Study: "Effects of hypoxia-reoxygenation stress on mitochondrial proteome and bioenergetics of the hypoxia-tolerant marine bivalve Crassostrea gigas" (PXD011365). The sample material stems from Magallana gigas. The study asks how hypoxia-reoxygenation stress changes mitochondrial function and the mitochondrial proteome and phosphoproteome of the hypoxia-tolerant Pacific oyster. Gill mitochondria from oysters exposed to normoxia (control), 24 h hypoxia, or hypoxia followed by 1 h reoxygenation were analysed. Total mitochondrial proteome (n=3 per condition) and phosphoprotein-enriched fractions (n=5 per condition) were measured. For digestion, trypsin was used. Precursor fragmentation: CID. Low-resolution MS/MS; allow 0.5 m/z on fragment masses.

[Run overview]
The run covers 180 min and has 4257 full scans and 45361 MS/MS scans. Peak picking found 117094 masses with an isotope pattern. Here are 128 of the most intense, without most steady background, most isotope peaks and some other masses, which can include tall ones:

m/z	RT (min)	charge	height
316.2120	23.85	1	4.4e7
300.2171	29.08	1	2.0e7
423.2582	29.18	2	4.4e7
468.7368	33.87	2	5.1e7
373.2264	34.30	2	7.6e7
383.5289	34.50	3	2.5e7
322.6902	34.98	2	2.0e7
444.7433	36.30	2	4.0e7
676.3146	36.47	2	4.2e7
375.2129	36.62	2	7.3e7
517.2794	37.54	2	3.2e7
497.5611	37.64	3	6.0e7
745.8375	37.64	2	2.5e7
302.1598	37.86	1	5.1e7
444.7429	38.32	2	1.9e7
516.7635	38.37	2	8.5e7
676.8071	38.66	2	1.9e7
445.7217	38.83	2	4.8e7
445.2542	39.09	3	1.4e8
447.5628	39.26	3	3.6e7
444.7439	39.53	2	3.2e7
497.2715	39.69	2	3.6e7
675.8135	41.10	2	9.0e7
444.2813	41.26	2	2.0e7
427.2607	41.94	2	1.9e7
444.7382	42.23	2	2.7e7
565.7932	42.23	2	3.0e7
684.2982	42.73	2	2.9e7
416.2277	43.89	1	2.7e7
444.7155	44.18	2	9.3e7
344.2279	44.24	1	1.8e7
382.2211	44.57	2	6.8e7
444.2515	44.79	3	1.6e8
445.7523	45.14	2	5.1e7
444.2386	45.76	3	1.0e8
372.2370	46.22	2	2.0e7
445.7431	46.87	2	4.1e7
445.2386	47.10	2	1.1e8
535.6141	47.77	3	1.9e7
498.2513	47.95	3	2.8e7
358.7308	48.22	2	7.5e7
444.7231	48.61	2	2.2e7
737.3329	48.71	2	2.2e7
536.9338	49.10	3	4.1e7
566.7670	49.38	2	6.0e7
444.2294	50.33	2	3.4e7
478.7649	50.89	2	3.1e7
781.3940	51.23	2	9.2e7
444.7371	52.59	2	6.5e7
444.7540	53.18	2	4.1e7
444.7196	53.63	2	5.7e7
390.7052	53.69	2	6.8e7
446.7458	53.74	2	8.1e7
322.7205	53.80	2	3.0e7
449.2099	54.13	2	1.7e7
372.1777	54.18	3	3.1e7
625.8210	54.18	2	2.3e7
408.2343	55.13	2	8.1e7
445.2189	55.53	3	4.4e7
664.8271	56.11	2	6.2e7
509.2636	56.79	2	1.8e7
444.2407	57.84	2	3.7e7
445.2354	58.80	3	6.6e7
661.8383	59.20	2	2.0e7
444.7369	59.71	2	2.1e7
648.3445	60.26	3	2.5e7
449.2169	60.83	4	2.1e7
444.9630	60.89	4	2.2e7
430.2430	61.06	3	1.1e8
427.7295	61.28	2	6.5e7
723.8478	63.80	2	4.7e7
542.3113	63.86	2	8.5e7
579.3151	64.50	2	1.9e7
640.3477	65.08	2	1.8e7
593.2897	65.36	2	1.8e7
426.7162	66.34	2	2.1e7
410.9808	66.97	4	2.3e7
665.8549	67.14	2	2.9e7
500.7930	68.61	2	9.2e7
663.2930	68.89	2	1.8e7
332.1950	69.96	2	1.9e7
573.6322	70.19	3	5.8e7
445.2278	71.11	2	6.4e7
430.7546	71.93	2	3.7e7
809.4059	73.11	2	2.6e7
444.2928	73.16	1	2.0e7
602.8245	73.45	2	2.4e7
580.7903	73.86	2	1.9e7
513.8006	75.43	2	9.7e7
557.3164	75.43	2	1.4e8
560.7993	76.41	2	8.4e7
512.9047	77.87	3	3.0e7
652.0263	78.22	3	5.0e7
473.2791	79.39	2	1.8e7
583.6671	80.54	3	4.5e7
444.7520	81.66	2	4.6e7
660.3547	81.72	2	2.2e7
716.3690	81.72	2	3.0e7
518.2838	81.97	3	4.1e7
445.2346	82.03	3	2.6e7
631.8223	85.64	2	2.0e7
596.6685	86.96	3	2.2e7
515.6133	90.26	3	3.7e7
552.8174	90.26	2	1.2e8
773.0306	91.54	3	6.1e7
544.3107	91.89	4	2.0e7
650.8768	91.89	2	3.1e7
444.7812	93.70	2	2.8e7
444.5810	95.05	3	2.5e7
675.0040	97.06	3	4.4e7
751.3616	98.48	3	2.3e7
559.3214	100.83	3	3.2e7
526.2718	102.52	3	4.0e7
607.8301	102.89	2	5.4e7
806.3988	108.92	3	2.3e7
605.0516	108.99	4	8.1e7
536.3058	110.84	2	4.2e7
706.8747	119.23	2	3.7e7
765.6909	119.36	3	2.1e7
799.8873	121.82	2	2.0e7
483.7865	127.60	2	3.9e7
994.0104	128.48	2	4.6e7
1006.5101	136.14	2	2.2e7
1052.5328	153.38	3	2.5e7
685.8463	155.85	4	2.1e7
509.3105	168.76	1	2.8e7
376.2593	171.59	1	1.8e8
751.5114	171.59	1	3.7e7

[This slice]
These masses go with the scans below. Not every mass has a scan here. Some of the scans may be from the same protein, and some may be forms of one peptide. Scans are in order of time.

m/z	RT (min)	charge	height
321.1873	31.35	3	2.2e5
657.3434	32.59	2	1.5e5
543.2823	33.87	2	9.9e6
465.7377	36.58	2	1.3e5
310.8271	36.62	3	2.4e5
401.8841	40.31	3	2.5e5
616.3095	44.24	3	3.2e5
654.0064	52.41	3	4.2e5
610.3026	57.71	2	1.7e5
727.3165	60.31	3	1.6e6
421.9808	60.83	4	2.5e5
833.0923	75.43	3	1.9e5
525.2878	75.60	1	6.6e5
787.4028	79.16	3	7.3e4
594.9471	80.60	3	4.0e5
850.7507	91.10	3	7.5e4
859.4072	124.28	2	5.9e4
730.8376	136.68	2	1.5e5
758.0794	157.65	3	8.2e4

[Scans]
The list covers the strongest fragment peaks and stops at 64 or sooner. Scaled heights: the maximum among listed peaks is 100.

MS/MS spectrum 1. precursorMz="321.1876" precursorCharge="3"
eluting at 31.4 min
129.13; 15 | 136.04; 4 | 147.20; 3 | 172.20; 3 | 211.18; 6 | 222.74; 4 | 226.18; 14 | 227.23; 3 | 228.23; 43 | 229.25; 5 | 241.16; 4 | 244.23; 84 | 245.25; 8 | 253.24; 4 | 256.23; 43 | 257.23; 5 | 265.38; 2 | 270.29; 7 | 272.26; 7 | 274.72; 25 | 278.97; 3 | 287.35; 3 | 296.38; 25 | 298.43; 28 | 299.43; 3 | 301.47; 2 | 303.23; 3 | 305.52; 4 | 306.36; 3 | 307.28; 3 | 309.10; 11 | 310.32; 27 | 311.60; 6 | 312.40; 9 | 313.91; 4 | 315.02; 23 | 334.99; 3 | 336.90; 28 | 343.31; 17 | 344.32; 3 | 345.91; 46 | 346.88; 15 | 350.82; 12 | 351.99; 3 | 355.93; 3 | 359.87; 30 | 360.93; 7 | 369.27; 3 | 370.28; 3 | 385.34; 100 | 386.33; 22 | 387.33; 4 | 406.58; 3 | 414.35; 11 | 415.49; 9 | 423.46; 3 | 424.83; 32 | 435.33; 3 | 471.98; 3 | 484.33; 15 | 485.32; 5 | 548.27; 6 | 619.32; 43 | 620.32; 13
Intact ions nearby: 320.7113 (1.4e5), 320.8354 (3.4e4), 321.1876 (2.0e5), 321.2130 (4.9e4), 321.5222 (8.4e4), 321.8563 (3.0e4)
Proposed peptide: IRYDAVPK
Estimated confidence: 99%
Fragment ions:
* 147.20 = y1 +K
* 244.23 = y2 +P
* 343.31 = y3 +V
* 414.35 = y4 +A
* 424.83 = y7(2+) +RYD
* 270.29 = b2 +IR
* 548.27 = b4 +YD
* 274.72 = b4(2+)
* 619.32 = b5 +A
* 310.32 = b5(2+)
* 359.87 = b6(2+) +V
* 129.13 = y1-18
* 226.18 = y2-18
* 350.82 = b6-18(2+)
* 620.32 = b5 M+1

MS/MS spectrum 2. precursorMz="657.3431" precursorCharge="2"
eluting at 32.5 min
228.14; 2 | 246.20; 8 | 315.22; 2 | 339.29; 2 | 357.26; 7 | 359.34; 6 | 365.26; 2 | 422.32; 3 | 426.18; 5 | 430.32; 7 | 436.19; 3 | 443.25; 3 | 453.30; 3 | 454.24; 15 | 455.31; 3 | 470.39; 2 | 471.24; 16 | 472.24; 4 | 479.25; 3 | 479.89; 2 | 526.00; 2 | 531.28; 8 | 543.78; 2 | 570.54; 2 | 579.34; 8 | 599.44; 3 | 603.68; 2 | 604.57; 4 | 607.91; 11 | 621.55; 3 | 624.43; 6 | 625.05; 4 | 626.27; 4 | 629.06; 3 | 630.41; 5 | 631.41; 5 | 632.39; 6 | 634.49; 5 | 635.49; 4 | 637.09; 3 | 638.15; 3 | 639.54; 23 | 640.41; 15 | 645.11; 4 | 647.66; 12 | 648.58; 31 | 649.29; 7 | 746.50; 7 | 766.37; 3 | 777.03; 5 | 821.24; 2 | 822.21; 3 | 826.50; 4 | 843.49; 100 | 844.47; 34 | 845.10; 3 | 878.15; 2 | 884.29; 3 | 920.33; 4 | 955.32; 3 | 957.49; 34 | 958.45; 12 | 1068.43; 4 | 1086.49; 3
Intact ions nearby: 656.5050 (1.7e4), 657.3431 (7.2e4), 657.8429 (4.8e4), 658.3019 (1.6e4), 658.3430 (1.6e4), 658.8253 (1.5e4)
Proposed peptide: VGAENPNTTAIAR
Estimated confidence: 99%
Fragment ions:
* 246.20 = y2 +AR
* 359.34 = y3 +I
* 430.32 = y4 +A
* 531.28 = y5 +T
* 632.39 = y6 +T
* 746.50 = y7 +N
* 843.49 = y8 +P
* 957.49 = y9 +N
* 479.25 = y9(2+)
* 1086.49 = y10 +E
* 543.78 = y10(2+)
* 579.34 = y11(2+) +A
* 607.91 = y12(2+) +G
* 357.26 = b4
* 471.24 = b5 +N
* 826.50 = y8-17
* 339.29 = b4-18
* 453.30 = b5-18
* 454.24 = b5-17
* 766.37 = b8-17
* 443.25 = a5
* 648.58 = precursor-18(2+)
* 455.31 = b5-17 M+1
* 472.24 = b5 M+1
* 844.47 = y8 M+1
* 958.45 = y9 M+1

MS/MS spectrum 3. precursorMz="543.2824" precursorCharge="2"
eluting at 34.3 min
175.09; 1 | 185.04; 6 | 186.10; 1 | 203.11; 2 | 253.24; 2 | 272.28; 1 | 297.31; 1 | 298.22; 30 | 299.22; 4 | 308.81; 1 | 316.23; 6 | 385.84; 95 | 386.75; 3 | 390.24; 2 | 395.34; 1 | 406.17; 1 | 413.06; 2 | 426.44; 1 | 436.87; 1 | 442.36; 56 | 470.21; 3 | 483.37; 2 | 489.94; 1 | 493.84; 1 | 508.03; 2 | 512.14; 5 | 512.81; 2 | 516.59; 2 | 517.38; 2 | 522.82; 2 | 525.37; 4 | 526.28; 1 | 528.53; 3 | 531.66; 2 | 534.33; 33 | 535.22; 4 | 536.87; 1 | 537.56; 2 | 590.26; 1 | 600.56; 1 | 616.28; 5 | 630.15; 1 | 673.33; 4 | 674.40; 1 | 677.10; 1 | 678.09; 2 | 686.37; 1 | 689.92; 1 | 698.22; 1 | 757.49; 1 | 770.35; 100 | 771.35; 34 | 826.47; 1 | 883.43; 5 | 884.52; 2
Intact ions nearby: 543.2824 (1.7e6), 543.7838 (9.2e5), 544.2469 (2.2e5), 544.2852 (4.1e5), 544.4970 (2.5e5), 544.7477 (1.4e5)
Proposed peptide: TTLPGPESQR
Estimated confidence: 99%
Fragment ions:
* 616.28 = y5
* 673.33 = y6 +G
* 770.35 = y7 +P
* 385.84 = y7(2+)
* 442.36 = y8(2+) +L
* 316.23 = b3 +TTL
* 470.21 = b5 +PG
* 185.04 = b2-18
* 298.22 = b3-18
* 534.33 = precursor-18(2+)
* 674.40 = y6 M+1
* 771.35 = y7 M+1

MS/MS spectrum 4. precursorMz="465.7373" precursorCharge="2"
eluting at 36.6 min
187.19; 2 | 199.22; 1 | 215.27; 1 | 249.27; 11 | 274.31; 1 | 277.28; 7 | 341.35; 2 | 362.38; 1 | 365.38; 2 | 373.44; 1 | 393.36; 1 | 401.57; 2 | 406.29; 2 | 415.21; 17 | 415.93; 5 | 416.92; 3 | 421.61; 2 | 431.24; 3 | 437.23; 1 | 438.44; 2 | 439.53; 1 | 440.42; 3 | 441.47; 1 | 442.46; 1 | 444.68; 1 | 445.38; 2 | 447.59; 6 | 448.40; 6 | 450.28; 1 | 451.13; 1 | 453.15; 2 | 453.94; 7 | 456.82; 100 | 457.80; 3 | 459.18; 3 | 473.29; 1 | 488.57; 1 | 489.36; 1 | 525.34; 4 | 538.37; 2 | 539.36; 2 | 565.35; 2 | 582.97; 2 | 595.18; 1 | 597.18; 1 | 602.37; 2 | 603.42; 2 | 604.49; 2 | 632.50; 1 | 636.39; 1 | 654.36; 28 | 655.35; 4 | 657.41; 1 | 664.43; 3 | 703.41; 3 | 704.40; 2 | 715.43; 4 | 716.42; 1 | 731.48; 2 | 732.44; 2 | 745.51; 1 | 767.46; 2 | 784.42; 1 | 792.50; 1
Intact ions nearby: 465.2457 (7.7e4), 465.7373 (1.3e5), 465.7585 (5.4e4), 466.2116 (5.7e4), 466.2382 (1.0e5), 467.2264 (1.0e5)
Proposed peptide: EFDVVGHK
Estimated confidence: 98%
Fragment ions:
* 341.35 = y3 +GHK
* 440.42 = y4 +V
* 654.36 = y6 +DV
* 277.28 = b2 +EF
* 249.27 = a2
* 456.82 = precursor-18(2+)
* 441.47 = y4 M+1
* 655.35 = y6 M+1

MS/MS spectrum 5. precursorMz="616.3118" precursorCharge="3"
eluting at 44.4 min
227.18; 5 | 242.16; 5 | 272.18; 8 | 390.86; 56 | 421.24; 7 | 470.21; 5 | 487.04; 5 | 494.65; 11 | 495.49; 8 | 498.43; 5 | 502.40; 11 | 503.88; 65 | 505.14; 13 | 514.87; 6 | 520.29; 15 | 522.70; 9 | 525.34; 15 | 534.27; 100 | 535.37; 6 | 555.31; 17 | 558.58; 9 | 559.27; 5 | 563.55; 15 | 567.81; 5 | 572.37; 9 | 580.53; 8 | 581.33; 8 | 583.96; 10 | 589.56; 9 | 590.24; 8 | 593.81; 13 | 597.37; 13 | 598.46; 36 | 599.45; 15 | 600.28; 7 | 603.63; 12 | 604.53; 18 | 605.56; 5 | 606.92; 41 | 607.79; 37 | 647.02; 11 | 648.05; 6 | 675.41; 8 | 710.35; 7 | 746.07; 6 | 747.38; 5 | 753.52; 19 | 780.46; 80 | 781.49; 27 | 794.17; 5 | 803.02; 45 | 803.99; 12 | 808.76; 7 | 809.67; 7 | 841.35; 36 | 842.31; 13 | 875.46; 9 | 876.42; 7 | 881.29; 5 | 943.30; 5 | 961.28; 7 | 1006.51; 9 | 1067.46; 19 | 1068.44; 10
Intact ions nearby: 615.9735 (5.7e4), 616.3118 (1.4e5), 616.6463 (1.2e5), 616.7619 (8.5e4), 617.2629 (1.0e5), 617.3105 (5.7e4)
Proposed peptide: SQHVTAGC[Carbamidomethyl]PEPQGPILR
Estimated confidence: 90%
Fragment ions:
* 498.43 = y4
* 555.31 = y5 +G
* 780.46 = y7 +PQ
* 390.86 = y7(2+)
* 1006.51 = y9 +PE
* 503.88 = y9(2+)
* 583.96 = y10(2+) +C[Carbamidomethyl]
* 841.35 = b8
* 421.24 = b8(2+)
* 1067.46 = b10 +PE
* 534.27 = b10(2+)
* 647.02 = b12(2+) +PQ
* 675.41 = b13(2+) +G
* 525.34 = b10-18(2+) or a5
* 781.49 = y7 M+1
* 842.31 = b8 M+1
* 1068.44 = b10 M+1

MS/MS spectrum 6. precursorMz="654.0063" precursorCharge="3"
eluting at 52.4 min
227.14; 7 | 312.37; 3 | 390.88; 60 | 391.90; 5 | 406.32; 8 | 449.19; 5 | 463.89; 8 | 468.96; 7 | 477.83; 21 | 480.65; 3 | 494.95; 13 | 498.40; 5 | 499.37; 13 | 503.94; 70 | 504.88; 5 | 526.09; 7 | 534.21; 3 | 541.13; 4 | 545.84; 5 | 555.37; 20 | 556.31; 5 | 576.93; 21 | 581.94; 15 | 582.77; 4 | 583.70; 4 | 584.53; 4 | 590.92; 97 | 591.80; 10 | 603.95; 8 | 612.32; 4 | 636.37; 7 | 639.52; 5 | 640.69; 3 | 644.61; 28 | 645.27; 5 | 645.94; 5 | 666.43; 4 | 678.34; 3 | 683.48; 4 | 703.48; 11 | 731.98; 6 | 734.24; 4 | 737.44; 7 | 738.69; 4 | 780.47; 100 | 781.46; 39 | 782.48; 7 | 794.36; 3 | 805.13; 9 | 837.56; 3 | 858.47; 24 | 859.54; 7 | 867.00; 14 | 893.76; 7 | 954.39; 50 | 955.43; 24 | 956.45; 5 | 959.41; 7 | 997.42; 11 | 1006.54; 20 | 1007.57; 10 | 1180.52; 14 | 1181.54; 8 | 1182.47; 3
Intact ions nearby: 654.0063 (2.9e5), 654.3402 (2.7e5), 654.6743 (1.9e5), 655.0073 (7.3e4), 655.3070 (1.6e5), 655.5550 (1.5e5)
Relative to scan 5, the neutral mass is about 113.08 Da heavier. Shared peaks include that scan's y4, y5, y7, y7(2+), y9 and y9(2+). Moved by the same mass, divided by the ion's charge: that scan's b8 to 954.39 (b9 here), b8(2+) to 477.83 (b9(2+) here), b10 to 1180.52 (b11 here), b10(2+) to 590.92 (b11(2+) here), b12(2+) to 703.48 (b13(2+) here).
Proposed peptide: LSQHVTAGC[Carbamidomethyl]PEPQGPILR
Estimated confidence: 99%
Fragment ions:
* 498.40 = y4
* 555.37 = y5 +G
* 683.48 = y6 +Q
* 780.47 = y7 +P
* 390.88 = y7(2+)
* 1006.54 = y9 +PE
* 503.94 = y9(2+)
* 612.32 = y11(2+) +GC[Carbamidomethyl]
* 737.44 = b7
* 794.36 = b8 +G
* 954.39 = b9 +C[Carbamidomethyl]
* 477.83 = b9(2+)
* 1180.52 = b11 +PE
* 590.92 = b11(2+)
* 703.48 = b13(2+) +PQ
* 731.98 = b14(2+) +G
* 494.95 = y9-18(2+)
* 449.19 = b4-17
* 556.31 = y5 M+1
* 781.46 = y7 M+1
* 955.43 = b9 M+1
* 1007.57 = y9 M+1
* 1181.54 = b11 M+1

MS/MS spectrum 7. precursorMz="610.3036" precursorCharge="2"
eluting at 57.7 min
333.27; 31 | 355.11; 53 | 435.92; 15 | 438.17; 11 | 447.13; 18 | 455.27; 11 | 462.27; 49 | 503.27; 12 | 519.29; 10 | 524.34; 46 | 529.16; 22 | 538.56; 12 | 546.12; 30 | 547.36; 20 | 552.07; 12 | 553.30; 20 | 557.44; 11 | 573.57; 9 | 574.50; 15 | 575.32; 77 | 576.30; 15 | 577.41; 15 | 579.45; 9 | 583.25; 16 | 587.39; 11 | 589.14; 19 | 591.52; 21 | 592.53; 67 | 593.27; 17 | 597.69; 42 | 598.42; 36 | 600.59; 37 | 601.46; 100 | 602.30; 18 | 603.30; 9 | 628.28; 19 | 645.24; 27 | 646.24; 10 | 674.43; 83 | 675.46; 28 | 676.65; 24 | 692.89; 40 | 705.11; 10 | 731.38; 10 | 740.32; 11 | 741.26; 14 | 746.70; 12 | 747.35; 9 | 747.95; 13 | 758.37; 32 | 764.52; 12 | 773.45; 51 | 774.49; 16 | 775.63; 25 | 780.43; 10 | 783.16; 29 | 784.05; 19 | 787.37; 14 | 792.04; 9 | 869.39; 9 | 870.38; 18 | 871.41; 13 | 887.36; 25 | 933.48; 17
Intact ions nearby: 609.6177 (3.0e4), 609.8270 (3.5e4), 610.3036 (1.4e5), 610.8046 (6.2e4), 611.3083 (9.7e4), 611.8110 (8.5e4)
Proposed peptide: GDNC[Carbamidomethyl]VVLESVK
Estimated confidence: 99%
Fragment ions:
* 333.27 = y3 +SVK
* 462.27 = y4 +E
* 575.32 = y5 +L
* 674.43 = y6 +V
* 773.45 = y7 +V
* 933.48 = y8 +C[Carbamidomethyl]
* 524.34 = y9(2+) +N
* 447.13 = b4
* 546.12 = b5 +V
* 645.24 = b6 +V
* 758.37 = b7 +L
* 887.36 = b8 +E
* 529.16 = b5-17
* 740.32 = b7-18
* 741.26 = b7-17
* 869.39 = b8-18
* 870.38 = b8-17
* 601.46 = precursor-18(2+)
* 576.30 = y5 M+1
* 646.24 = b6 M+1
* 675.46 = y6 M+1
* 774.49 = y7 M+1
* 871.41 = b8-17 M+1

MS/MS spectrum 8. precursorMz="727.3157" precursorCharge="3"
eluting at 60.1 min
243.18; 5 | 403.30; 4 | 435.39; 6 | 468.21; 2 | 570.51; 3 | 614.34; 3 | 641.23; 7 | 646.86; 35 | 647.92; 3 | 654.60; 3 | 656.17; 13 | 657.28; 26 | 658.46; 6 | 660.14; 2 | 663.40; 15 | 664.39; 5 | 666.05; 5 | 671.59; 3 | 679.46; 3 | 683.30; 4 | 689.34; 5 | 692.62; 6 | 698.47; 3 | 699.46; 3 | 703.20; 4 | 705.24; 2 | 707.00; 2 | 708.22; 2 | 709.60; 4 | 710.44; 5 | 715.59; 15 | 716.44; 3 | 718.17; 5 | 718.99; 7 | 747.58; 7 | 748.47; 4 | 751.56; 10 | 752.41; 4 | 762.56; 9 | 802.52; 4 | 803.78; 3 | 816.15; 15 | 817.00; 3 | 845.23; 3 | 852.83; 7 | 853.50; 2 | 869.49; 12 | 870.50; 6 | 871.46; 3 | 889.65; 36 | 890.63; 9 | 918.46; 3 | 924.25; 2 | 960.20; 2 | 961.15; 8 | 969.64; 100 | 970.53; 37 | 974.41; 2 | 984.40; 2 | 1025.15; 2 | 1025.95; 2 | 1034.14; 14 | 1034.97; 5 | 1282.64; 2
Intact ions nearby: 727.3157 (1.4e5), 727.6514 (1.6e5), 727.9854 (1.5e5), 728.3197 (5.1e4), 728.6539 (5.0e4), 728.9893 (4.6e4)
Proposed peptide: IEC[Carbamidomethyl]FEC[Carbamidomethyl]NSRDPDPNIADK
Estimated confidence: 99%
Fragment ions:
* 657.28 = y6
* 869.49 = y8 +PD
* 984.40 = y9 +D
* 614.34 = y11(2+) +SR
* 671.59 = y12(2+) +N
* 751.56 = y13(2+) +C[Carbamidomethyl]
* 816.15 = y14(2+) +E
* 889.65 = y15(2+) +F
* 969.64 = y16(2+) +C[Carbamidomethyl]
* 646.86 = y16(3+)
* 1034.14 = y17(2+) +E
* 243.18 = b2 +IE
* 403.30 = b3 +C[Carbamidomethyl]
* 679.46 = b5 +FE
* 656.17 = b10(2+)
* 762.56 = b12(2+) +PD
* 658.46 = y6 M+1
* 870.50 = y8 M+1

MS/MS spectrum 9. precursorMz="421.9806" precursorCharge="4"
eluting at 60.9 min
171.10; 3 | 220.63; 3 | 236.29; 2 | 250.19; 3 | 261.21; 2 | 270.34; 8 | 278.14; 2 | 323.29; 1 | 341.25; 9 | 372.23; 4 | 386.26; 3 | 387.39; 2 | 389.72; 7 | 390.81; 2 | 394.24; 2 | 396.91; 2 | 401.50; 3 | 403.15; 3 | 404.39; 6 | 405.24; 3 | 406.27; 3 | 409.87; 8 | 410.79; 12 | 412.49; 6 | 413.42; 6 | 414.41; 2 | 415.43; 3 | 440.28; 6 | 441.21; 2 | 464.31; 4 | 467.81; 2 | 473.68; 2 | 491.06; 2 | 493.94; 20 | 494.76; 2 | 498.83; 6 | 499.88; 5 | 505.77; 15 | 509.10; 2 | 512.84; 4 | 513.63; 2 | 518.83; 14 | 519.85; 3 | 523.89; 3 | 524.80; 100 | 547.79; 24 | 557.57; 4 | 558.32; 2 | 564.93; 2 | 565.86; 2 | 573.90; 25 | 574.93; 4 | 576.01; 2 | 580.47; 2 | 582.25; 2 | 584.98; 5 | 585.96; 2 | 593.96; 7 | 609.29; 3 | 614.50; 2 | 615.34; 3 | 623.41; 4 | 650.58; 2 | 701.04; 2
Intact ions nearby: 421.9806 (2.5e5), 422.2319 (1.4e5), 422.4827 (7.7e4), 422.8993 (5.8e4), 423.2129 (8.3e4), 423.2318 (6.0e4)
Proposed peptide: IGNTIQKEFDVVGHK
Estimated confidence: 99%
Fragment ions:
* 341.25 = y3 +GHK
* 440.28 = y4 +V
* 270.34 = y5(2+) +V
* 593.96 = y10(2+)
* 505.77 = y13(3+) +NTI
* 524.80 = y14(3+) +G
* 386.26 = b4
* 573.90 = b10(2+)
* 518.83 = y14-18(3+)
* 441.21 = y4 M+1

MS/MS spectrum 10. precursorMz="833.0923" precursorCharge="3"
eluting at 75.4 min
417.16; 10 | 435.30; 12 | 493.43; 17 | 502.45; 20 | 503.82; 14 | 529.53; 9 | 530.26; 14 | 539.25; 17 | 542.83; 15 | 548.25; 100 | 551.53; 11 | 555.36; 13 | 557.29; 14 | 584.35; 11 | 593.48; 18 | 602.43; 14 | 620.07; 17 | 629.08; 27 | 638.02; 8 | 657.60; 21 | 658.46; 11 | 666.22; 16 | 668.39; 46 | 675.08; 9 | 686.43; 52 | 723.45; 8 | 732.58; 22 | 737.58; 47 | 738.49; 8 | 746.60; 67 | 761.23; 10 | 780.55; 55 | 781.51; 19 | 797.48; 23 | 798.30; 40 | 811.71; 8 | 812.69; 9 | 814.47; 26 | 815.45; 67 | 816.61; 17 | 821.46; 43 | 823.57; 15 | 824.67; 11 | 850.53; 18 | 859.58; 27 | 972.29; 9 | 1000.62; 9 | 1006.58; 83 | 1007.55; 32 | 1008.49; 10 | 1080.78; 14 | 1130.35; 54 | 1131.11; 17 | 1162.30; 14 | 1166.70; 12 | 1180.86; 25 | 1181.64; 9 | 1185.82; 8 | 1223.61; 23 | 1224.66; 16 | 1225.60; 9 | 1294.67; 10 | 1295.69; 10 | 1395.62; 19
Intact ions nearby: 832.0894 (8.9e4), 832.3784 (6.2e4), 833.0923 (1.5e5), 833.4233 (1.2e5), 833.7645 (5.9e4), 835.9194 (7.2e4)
Against scan 6, the neutral mass is about 537.26 Da heavier. Recurring here: that scan's y5, y7, y9 and y9(2+). Moved by the same mass, divided by the ion's charge: that scan's b9(2+) to 746.60 (b14(2+) here), b11(2+) to 859.58 (b16(2+) here), b14(2+) to 1000.62 (b19(2+) here).
Proposed peptide: HTVAELSQHVTAGC[Carbamidomethyl]PEPQGPILR
Estimated confidence: 99%
Fragment ions:
* 555.36 = y5
* 780.55 = y7 +PQ
* 1006.58 = y9 +PE
* 503.82 = y9(2+)
* 1166.70 = y10 +C[Carbamidomethyl]
* 1223.61 = y11 +G
* 1294.67 = y12 +A
* 1395.62 = y13 +T
* 1080.78 = y20(2+)
* 1130.35 = y21(2+) +V
* 1180.86 = y22(2+) +T
* 502.45 = b9(2+)
* 602.43 = b11(2+) +VT
* 638.02 = b12(2+) +A
* 746.60 = b14(2+) +GC[Carbamidomethyl]
* 859.58 = b16(2+) +PE
* 1000.62 = b19(2+) +PQG
* 1162.30 = b22(2+) +PIL
* 1185.82 = b11-18
* 593.48 = b11-18(2+)
* 850.53 = b16-18(2+)
* 737.58 = b21(3+) or b14-18(2+)
* 972.29 = b18(2+) or y18-17(2+)
* 781.51 = y7 M+1
* 1007.55 = y9 M+1
* 1224.66 = y11 M+1
* 1295.69 = y12 M+1

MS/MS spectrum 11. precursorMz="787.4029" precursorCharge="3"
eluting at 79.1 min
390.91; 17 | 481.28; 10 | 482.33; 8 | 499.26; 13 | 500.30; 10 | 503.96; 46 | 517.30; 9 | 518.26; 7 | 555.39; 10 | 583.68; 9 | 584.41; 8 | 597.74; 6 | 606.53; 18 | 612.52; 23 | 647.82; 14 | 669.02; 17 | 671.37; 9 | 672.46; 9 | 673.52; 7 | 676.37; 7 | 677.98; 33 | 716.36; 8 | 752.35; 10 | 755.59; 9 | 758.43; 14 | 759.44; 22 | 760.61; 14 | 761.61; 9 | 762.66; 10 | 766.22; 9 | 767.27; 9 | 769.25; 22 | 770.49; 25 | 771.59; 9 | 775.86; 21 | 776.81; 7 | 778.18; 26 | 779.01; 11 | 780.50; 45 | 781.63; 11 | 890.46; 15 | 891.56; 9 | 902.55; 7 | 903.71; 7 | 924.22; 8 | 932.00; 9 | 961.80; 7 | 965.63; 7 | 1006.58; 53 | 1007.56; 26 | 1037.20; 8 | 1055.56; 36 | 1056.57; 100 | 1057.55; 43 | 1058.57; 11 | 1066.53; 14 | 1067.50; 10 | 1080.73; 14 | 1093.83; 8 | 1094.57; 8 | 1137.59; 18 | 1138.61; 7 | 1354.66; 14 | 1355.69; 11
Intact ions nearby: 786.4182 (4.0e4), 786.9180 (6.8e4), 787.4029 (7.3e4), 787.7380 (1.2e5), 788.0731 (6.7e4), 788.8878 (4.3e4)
Relative to scan 10, the neutral mass is about 137.07 Da lighter. Recurring here: that scan's y5, y7, y9, y9(2+) and y20(2+). Shifted by that mass, divided by the ion's charge: that scan's b14(2+) to 677.98 (b13(2+) here), b19(2+) to 932.00 (b18(2+) here), b22(2+) to 1093.83 (b21(2+) here).
Proposed peptide: TVAELSQHVTAGC[Carbamidomethyl]PEPQGPILR
Estimated confidence: 99%
Fragment ions:
* 555.39 = y5
* 780.50 = y7 +PQ
* 390.91 = y7(2+)
* 1006.58 = y9 +PE
* 503.96 = y9(2+)
* 612.52 = y11(2+) +GC[Carbamidomethyl]
* 647.82 = y12(2+) +A
* 924.22 = y17(2+)
* 1080.73 = y20(2+) +AEL
* 965.63 = b9
* 1066.53 = b10 +T
* 1137.59 = b11 +A
* 597.74 = b12(2+) +G
* 1354.66 = b13 +C[Carbamidomethyl]
* 677.98 = b13(2+)
* 932.00 = b18(2+)
* 1037.20 = b20(2+) +PI
* 1093.83 = b21(2+) +L
* 481.28 = y4-17
* 669.02 = b13-18(2+)
* 781.63 = y7 M+1
* 1007.56 = y9 M+1
* 1067.50 = b10 M+1
* 1138.61 = b11 M+1
* 1355.69 = b13 M+1

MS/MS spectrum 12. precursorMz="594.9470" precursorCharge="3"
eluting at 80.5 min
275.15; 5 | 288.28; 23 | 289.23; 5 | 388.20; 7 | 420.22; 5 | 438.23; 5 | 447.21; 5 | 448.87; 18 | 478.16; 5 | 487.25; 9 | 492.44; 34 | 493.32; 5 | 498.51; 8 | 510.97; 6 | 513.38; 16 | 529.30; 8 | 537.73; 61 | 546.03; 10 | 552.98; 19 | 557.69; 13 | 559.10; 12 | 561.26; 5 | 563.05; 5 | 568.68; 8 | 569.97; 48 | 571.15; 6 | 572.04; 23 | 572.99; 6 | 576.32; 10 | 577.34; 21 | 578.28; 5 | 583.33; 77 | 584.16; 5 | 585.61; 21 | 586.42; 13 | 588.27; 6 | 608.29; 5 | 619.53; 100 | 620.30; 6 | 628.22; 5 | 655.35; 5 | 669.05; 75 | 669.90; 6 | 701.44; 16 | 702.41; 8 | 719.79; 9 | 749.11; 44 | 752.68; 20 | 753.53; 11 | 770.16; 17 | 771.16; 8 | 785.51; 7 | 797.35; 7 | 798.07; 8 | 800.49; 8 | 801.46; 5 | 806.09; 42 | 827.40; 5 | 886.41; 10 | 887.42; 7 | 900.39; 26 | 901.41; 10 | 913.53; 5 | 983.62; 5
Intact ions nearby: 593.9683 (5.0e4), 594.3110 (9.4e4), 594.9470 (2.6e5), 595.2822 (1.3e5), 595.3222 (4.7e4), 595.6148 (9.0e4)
Compared with scan 7, this peptide measures about 563.23 Da heavier. Shared peaks include scan 7's b4 and b5. Moved by the same mass, divided by the ion's charge: that scan's y9(2+) to 806.09 (y13(2+) here).
Proposed peptide: GDNC[Carbamidomethyl]VVLESVKEYDR
Estimated confidence: 90%
Fragment ions:
* 448.87 = y7(2+)
* 513.38 = y8(2+) +E
* 569.97 = y9(2+) +L
* 619.53 = y10(2+) +V
* 669.05 = y11(2+) +V
* 749.11 = y12(2+) +C[Carbamidomethyl]
* 806.09 = y13(2+) +N
* 576.32 = y14(3+) +D
* 447.21 = b4
* 546.03 = b5 +V
* 628.22 = b6-17
* 537.73 = b10(2+) or y13(3+)

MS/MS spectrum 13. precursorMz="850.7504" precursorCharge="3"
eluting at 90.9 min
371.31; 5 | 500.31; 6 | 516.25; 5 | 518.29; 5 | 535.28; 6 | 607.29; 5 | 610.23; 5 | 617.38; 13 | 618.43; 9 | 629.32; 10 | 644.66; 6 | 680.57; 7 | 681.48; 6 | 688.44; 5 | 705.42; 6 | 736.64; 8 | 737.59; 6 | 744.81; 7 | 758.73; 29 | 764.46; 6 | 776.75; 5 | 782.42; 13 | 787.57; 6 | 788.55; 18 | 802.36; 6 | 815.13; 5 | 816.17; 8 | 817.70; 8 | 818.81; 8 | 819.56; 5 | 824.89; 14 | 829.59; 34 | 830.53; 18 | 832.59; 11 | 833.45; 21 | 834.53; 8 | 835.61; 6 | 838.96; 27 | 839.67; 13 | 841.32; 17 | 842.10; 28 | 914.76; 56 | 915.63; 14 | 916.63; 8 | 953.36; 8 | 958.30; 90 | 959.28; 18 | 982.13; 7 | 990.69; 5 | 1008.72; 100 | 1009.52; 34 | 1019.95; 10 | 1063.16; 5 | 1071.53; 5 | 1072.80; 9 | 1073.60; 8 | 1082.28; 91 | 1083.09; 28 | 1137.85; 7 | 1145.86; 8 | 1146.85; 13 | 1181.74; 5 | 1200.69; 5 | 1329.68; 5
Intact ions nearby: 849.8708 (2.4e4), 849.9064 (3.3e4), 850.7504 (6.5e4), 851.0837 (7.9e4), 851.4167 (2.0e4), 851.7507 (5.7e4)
Proposed peptide: STAQFTSPEIEAPYLKPEEQER
Estimated confidence: 99%
Fragment ions:
* 744.81 = y12(2+)
* 914.76 = y15(2+) +PEI
* 958.30 = y16(2+) +S
* 1008.72 = y17(2+) +T
* 1082.28 = y18(2+) +F
* 1181.74 = y20(2+) +AQ
* 535.28 = b5
* 818.81 = b15(2+)
* 518.29 = b5-17
* 705.42 = b7-18
* 802.36 = b8-18

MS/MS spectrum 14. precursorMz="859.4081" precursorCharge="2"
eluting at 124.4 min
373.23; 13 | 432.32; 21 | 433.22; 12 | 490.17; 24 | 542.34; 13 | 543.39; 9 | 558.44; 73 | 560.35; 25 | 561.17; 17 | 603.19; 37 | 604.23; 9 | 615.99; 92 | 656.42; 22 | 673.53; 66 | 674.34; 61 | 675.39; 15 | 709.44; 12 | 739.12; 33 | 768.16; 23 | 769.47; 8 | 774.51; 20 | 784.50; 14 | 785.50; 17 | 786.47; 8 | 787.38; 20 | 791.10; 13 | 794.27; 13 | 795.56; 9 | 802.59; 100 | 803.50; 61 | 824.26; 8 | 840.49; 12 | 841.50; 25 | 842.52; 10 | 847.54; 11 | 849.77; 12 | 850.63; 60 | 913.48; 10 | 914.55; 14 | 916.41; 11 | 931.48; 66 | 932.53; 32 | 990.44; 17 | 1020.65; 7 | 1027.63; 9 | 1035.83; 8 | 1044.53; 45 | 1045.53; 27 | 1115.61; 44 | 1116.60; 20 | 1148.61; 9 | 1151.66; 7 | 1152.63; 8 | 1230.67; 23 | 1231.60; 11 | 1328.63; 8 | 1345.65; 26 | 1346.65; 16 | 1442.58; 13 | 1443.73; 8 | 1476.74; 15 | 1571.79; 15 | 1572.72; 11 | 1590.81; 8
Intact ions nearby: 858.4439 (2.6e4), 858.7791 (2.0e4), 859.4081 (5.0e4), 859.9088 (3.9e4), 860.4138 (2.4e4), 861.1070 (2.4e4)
Proposed peptide: [Acetyl]-AGAMDDALEELQREK
Estimated confidence: 99%
Fragment ions:
* 432.32 = y3 +REK
* 560.35 = y4 +Q
* 802.59 = y6 +EL
* 931.48 = y7 +E
* 1044.53 = y8 +L
* 1115.61 = y9 +A
* 558.44 = y9(2+)
* 1230.67 = y10 +D
* 615.99 = y10(2+)
* 1345.65 = y11 +D
* 1476.74 = y12 +M
* 739.12 = y12(2+)
* 774.51 = y13(2+) +A
* 373.23 = b4
* 603.19 = b6 +DD
* 787.38 = b8 +AL
* 916.41 = b9 +E
* 1442.58 = b13
* 1571.79 = b14 +E
* 542.34 = y4-18
* 656.42 = y5-17
* 784.50 = y6-18
* 785.50 = y6-17
* 913.48 = y7-18
* 914.55 = y7-17
* 1027.63 = y8-17
* 1328.63 = y11-17
* 673.53 = y5 or y11(2+)
* 850.63 = precursor-18(2+)
* 604.23 = b6 M+1
* 786.47 = y6-17 M+1
* 803.50 = y6 M+1
* 932.53 = y7 M+1
* 1116.60 = y9 M+1
* 1231.60 = y10 M+1
* 1346.65 = y11 M+1
* 1443.73 = b13 M+1
* 1572.72 = b14 M+1

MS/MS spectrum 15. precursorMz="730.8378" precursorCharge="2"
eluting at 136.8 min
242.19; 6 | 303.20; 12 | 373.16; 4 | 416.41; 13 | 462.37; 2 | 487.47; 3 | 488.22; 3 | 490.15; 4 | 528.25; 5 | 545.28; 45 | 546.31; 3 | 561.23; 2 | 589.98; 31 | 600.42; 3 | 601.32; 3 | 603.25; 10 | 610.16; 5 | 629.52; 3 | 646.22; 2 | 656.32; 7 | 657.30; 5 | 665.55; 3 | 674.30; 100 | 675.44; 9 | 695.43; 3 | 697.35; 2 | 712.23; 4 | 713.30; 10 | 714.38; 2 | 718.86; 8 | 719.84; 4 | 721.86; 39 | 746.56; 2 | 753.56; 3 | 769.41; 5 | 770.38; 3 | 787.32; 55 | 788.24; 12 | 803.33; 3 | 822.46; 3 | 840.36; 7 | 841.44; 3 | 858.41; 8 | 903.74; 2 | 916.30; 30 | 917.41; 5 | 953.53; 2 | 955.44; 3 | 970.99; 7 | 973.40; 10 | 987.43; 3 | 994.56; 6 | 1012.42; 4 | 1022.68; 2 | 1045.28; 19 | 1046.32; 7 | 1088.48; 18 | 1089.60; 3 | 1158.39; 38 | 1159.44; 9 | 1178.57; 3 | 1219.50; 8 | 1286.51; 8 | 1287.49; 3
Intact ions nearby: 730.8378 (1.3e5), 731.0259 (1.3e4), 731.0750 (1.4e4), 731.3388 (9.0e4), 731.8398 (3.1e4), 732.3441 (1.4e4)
Against scan 14, this peptide measures about 257.14 Da lighter. Recurring here: that scan's b4, b6 and b9. Shifted by that mass: that scan's y4 to 303.20 (y2 here), y6 to 545.28 (y4 here), y7 to 674.30 (y5 here), y9 to 858.41 (y7 here), y10 to 973.40 (y8 here).
Proposed peptide: [Acetyl]-AGAMDDALEELQR
Estimated confidence: 99%
Fragment ions:
* 303.20 = y2 +QR
* 416.41 = y3 +L
* 545.28 = y4 +E
* 674.30 = y5 +E
* 858.41 = y7 +AL
* 973.40 = y8 +D
* 1088.48 = y9 +D
* 1219.50 = y10 +M
* 242.19 = b3 +[Acetyl]-AGA
* 373.16 = b4 +M
* 488.22 = b5 +D
* 603.25 = b6 +D
* 916.30 = b9 +ALE
* 1045.28 = b10 +E
* 1158.39 = b11 +L
* 1286.51 = b12 +Q
* 528.25 = y4-17
* 840.36 = y7-18
* 955.44 = y8-18
* 787.32 = y6 or b8
* 721.86 = precursor-18(2+)
* 546.31 = y4 M+1
* 675.44 = y5 M+1
* 917.41 = b9 M+1
* 1046.32 = b10 M+1
* 1089.60 = y9 M+1
* 1159.44 = b11 M+1
* 1287.49 = b12 M+1

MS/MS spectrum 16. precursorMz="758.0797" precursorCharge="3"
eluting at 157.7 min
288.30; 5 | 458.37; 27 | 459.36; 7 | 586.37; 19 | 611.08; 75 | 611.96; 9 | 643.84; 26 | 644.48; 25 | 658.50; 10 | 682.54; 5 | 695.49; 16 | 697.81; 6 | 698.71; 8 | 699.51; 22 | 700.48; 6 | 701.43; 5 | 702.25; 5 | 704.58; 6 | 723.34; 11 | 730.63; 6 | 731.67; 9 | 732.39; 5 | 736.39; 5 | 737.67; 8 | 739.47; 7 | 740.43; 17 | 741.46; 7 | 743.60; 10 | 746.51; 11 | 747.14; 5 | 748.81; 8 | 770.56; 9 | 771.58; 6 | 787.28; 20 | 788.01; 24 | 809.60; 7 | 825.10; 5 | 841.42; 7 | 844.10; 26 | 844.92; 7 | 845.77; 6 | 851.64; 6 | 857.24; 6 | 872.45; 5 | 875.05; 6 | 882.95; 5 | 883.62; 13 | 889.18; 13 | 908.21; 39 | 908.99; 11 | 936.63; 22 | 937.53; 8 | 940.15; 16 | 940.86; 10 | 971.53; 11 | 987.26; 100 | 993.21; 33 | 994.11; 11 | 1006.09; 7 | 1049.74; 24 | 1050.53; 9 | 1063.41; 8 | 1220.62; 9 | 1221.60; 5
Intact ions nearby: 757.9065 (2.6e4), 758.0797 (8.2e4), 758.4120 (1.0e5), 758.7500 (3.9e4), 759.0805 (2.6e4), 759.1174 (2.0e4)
Proposed peptide: VTSLQEDKDMLELALQGILR
Estimated confidence: 99%
Fragment ions:
* 458.37 = y4
* 586.37 = y5 +Q
* 699.51 = y6 +L
* 770.56 = y7 +A
* 883.62 = y8 +L
* 872.45 = y15(2+)
* 658.50 = b6
* 695.49 = b12(2+)
* 787.28 = b14(2+) +LA
* 844.10 = b15(2+) +L
* 908.21 = b16(2+) +Q
* 1049.74 = b19(2+) +GIL
* 682.54 = y6-17
* 936.63 = b17(2+) or y16(2+)
* 993.21 = y17(2+) or b18(2+)
* 459.36 = y4 M+1
* 700.48 = y6 M+1

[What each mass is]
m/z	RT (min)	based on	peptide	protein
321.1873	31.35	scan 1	IRYDAVPK	Uncharacterized protein (A0A8W8I448)
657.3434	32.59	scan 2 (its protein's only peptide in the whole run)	VGAENPNTTAIAR	Membrane insertase YidC/Oxa/ALB C-terminal domain-containing protein (A0A8W8K3Z8) (rests on one peptide)
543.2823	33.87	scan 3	TTLPGPESQR	4-aminobutyrate aminotransferase, mitochondrial (A0A8W8M0I2)
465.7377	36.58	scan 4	EFDVVGHK	Uncharacterized protein (A0A8W8L5Y6)
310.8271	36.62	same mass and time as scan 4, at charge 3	EFDVVGHK	Uncharacterized protein (A0A8W8L5Y6)
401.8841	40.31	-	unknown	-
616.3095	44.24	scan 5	SQHVTAGC[Carbamidomethyl]PEPQGPILR	4-aminobutyrate aminotransferase, mitochondrial (A0A8W8M0I2)
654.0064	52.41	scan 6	LSQHVTAGC[Carbamidomethyl]PEPQGPILR	4-aminobutyrate aminotransferase, mitochondrial (A0A8W8M0I2)
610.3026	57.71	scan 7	GDNC[Carbamidomethyl]VVLESVK	Uncharacterized protein (A0A8W8L5Y6)
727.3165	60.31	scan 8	IEC[Carbamidomethyl]FEC[Carbamidomethyl]NSRDPDPNIADK	Protein quiver (A0A8W8J7X5)
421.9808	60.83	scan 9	IGNTIQKEFDVVGHK	a variant or close relative of Uncharacterized protein (A0A8W8L5Y6)
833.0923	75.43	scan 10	HTVAELSQHVTAGC[Carbamidomethyl]PEPQGPILR	4-aminobutyrate aminotransferase, mitochondrial (A0A8W8M0I2)
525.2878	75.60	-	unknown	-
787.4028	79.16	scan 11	TVAELSQHVTAGC[Carbamidomethyl]PEPQGPILR	4-aminobutyrate aminotransferase, mitochondrial (A0A8W8M0I2)
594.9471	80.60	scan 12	GDNC[Carbamidomethyl]VVLESVKEYDR	Uncharacterized protein (A0A8W8L5Y6)
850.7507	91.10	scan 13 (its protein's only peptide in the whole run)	STAQFTSPEIEAPYLKPEEQER	Vacuolar fusion protein MON1 homolog (K1QH18) (rests on one peptide)
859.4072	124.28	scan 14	[Acetyl]-AGAMDDALEELQREK	Uncharacterized protein (A0A8W8I448)
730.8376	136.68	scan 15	[Acetyl]-AGAMDDALEELQR	Uncharacterized protein (A0A8W8I448)
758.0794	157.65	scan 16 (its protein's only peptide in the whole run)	VTSLQEDKDMLELALQGILR	Pleckstrin-like protein domain-containing family A member 7 (A0A8W8NBH7) (rests on one peptide)

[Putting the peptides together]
- Scans 1, 14 and 15: 3 peptides of Uncharacterized protein (A0A8W8I448, Magallana gigas). These scans cover residues 2-16 and 124-131 of its 261 residues.
- Scans 3, 5, 6, 10 and 11: 5 peptides of 4-aminobutyrate aminotransferase, mitochondrial (A0A8W8M0I2, Magallana gigas). These scans cover residues 51-83 of its 169 residues.
- Scans 4, 7, 9 and 12: 4 peptides of Uncharacterized protein (A0A8W8L5Y6, Magallana gigas) or of its close relatives.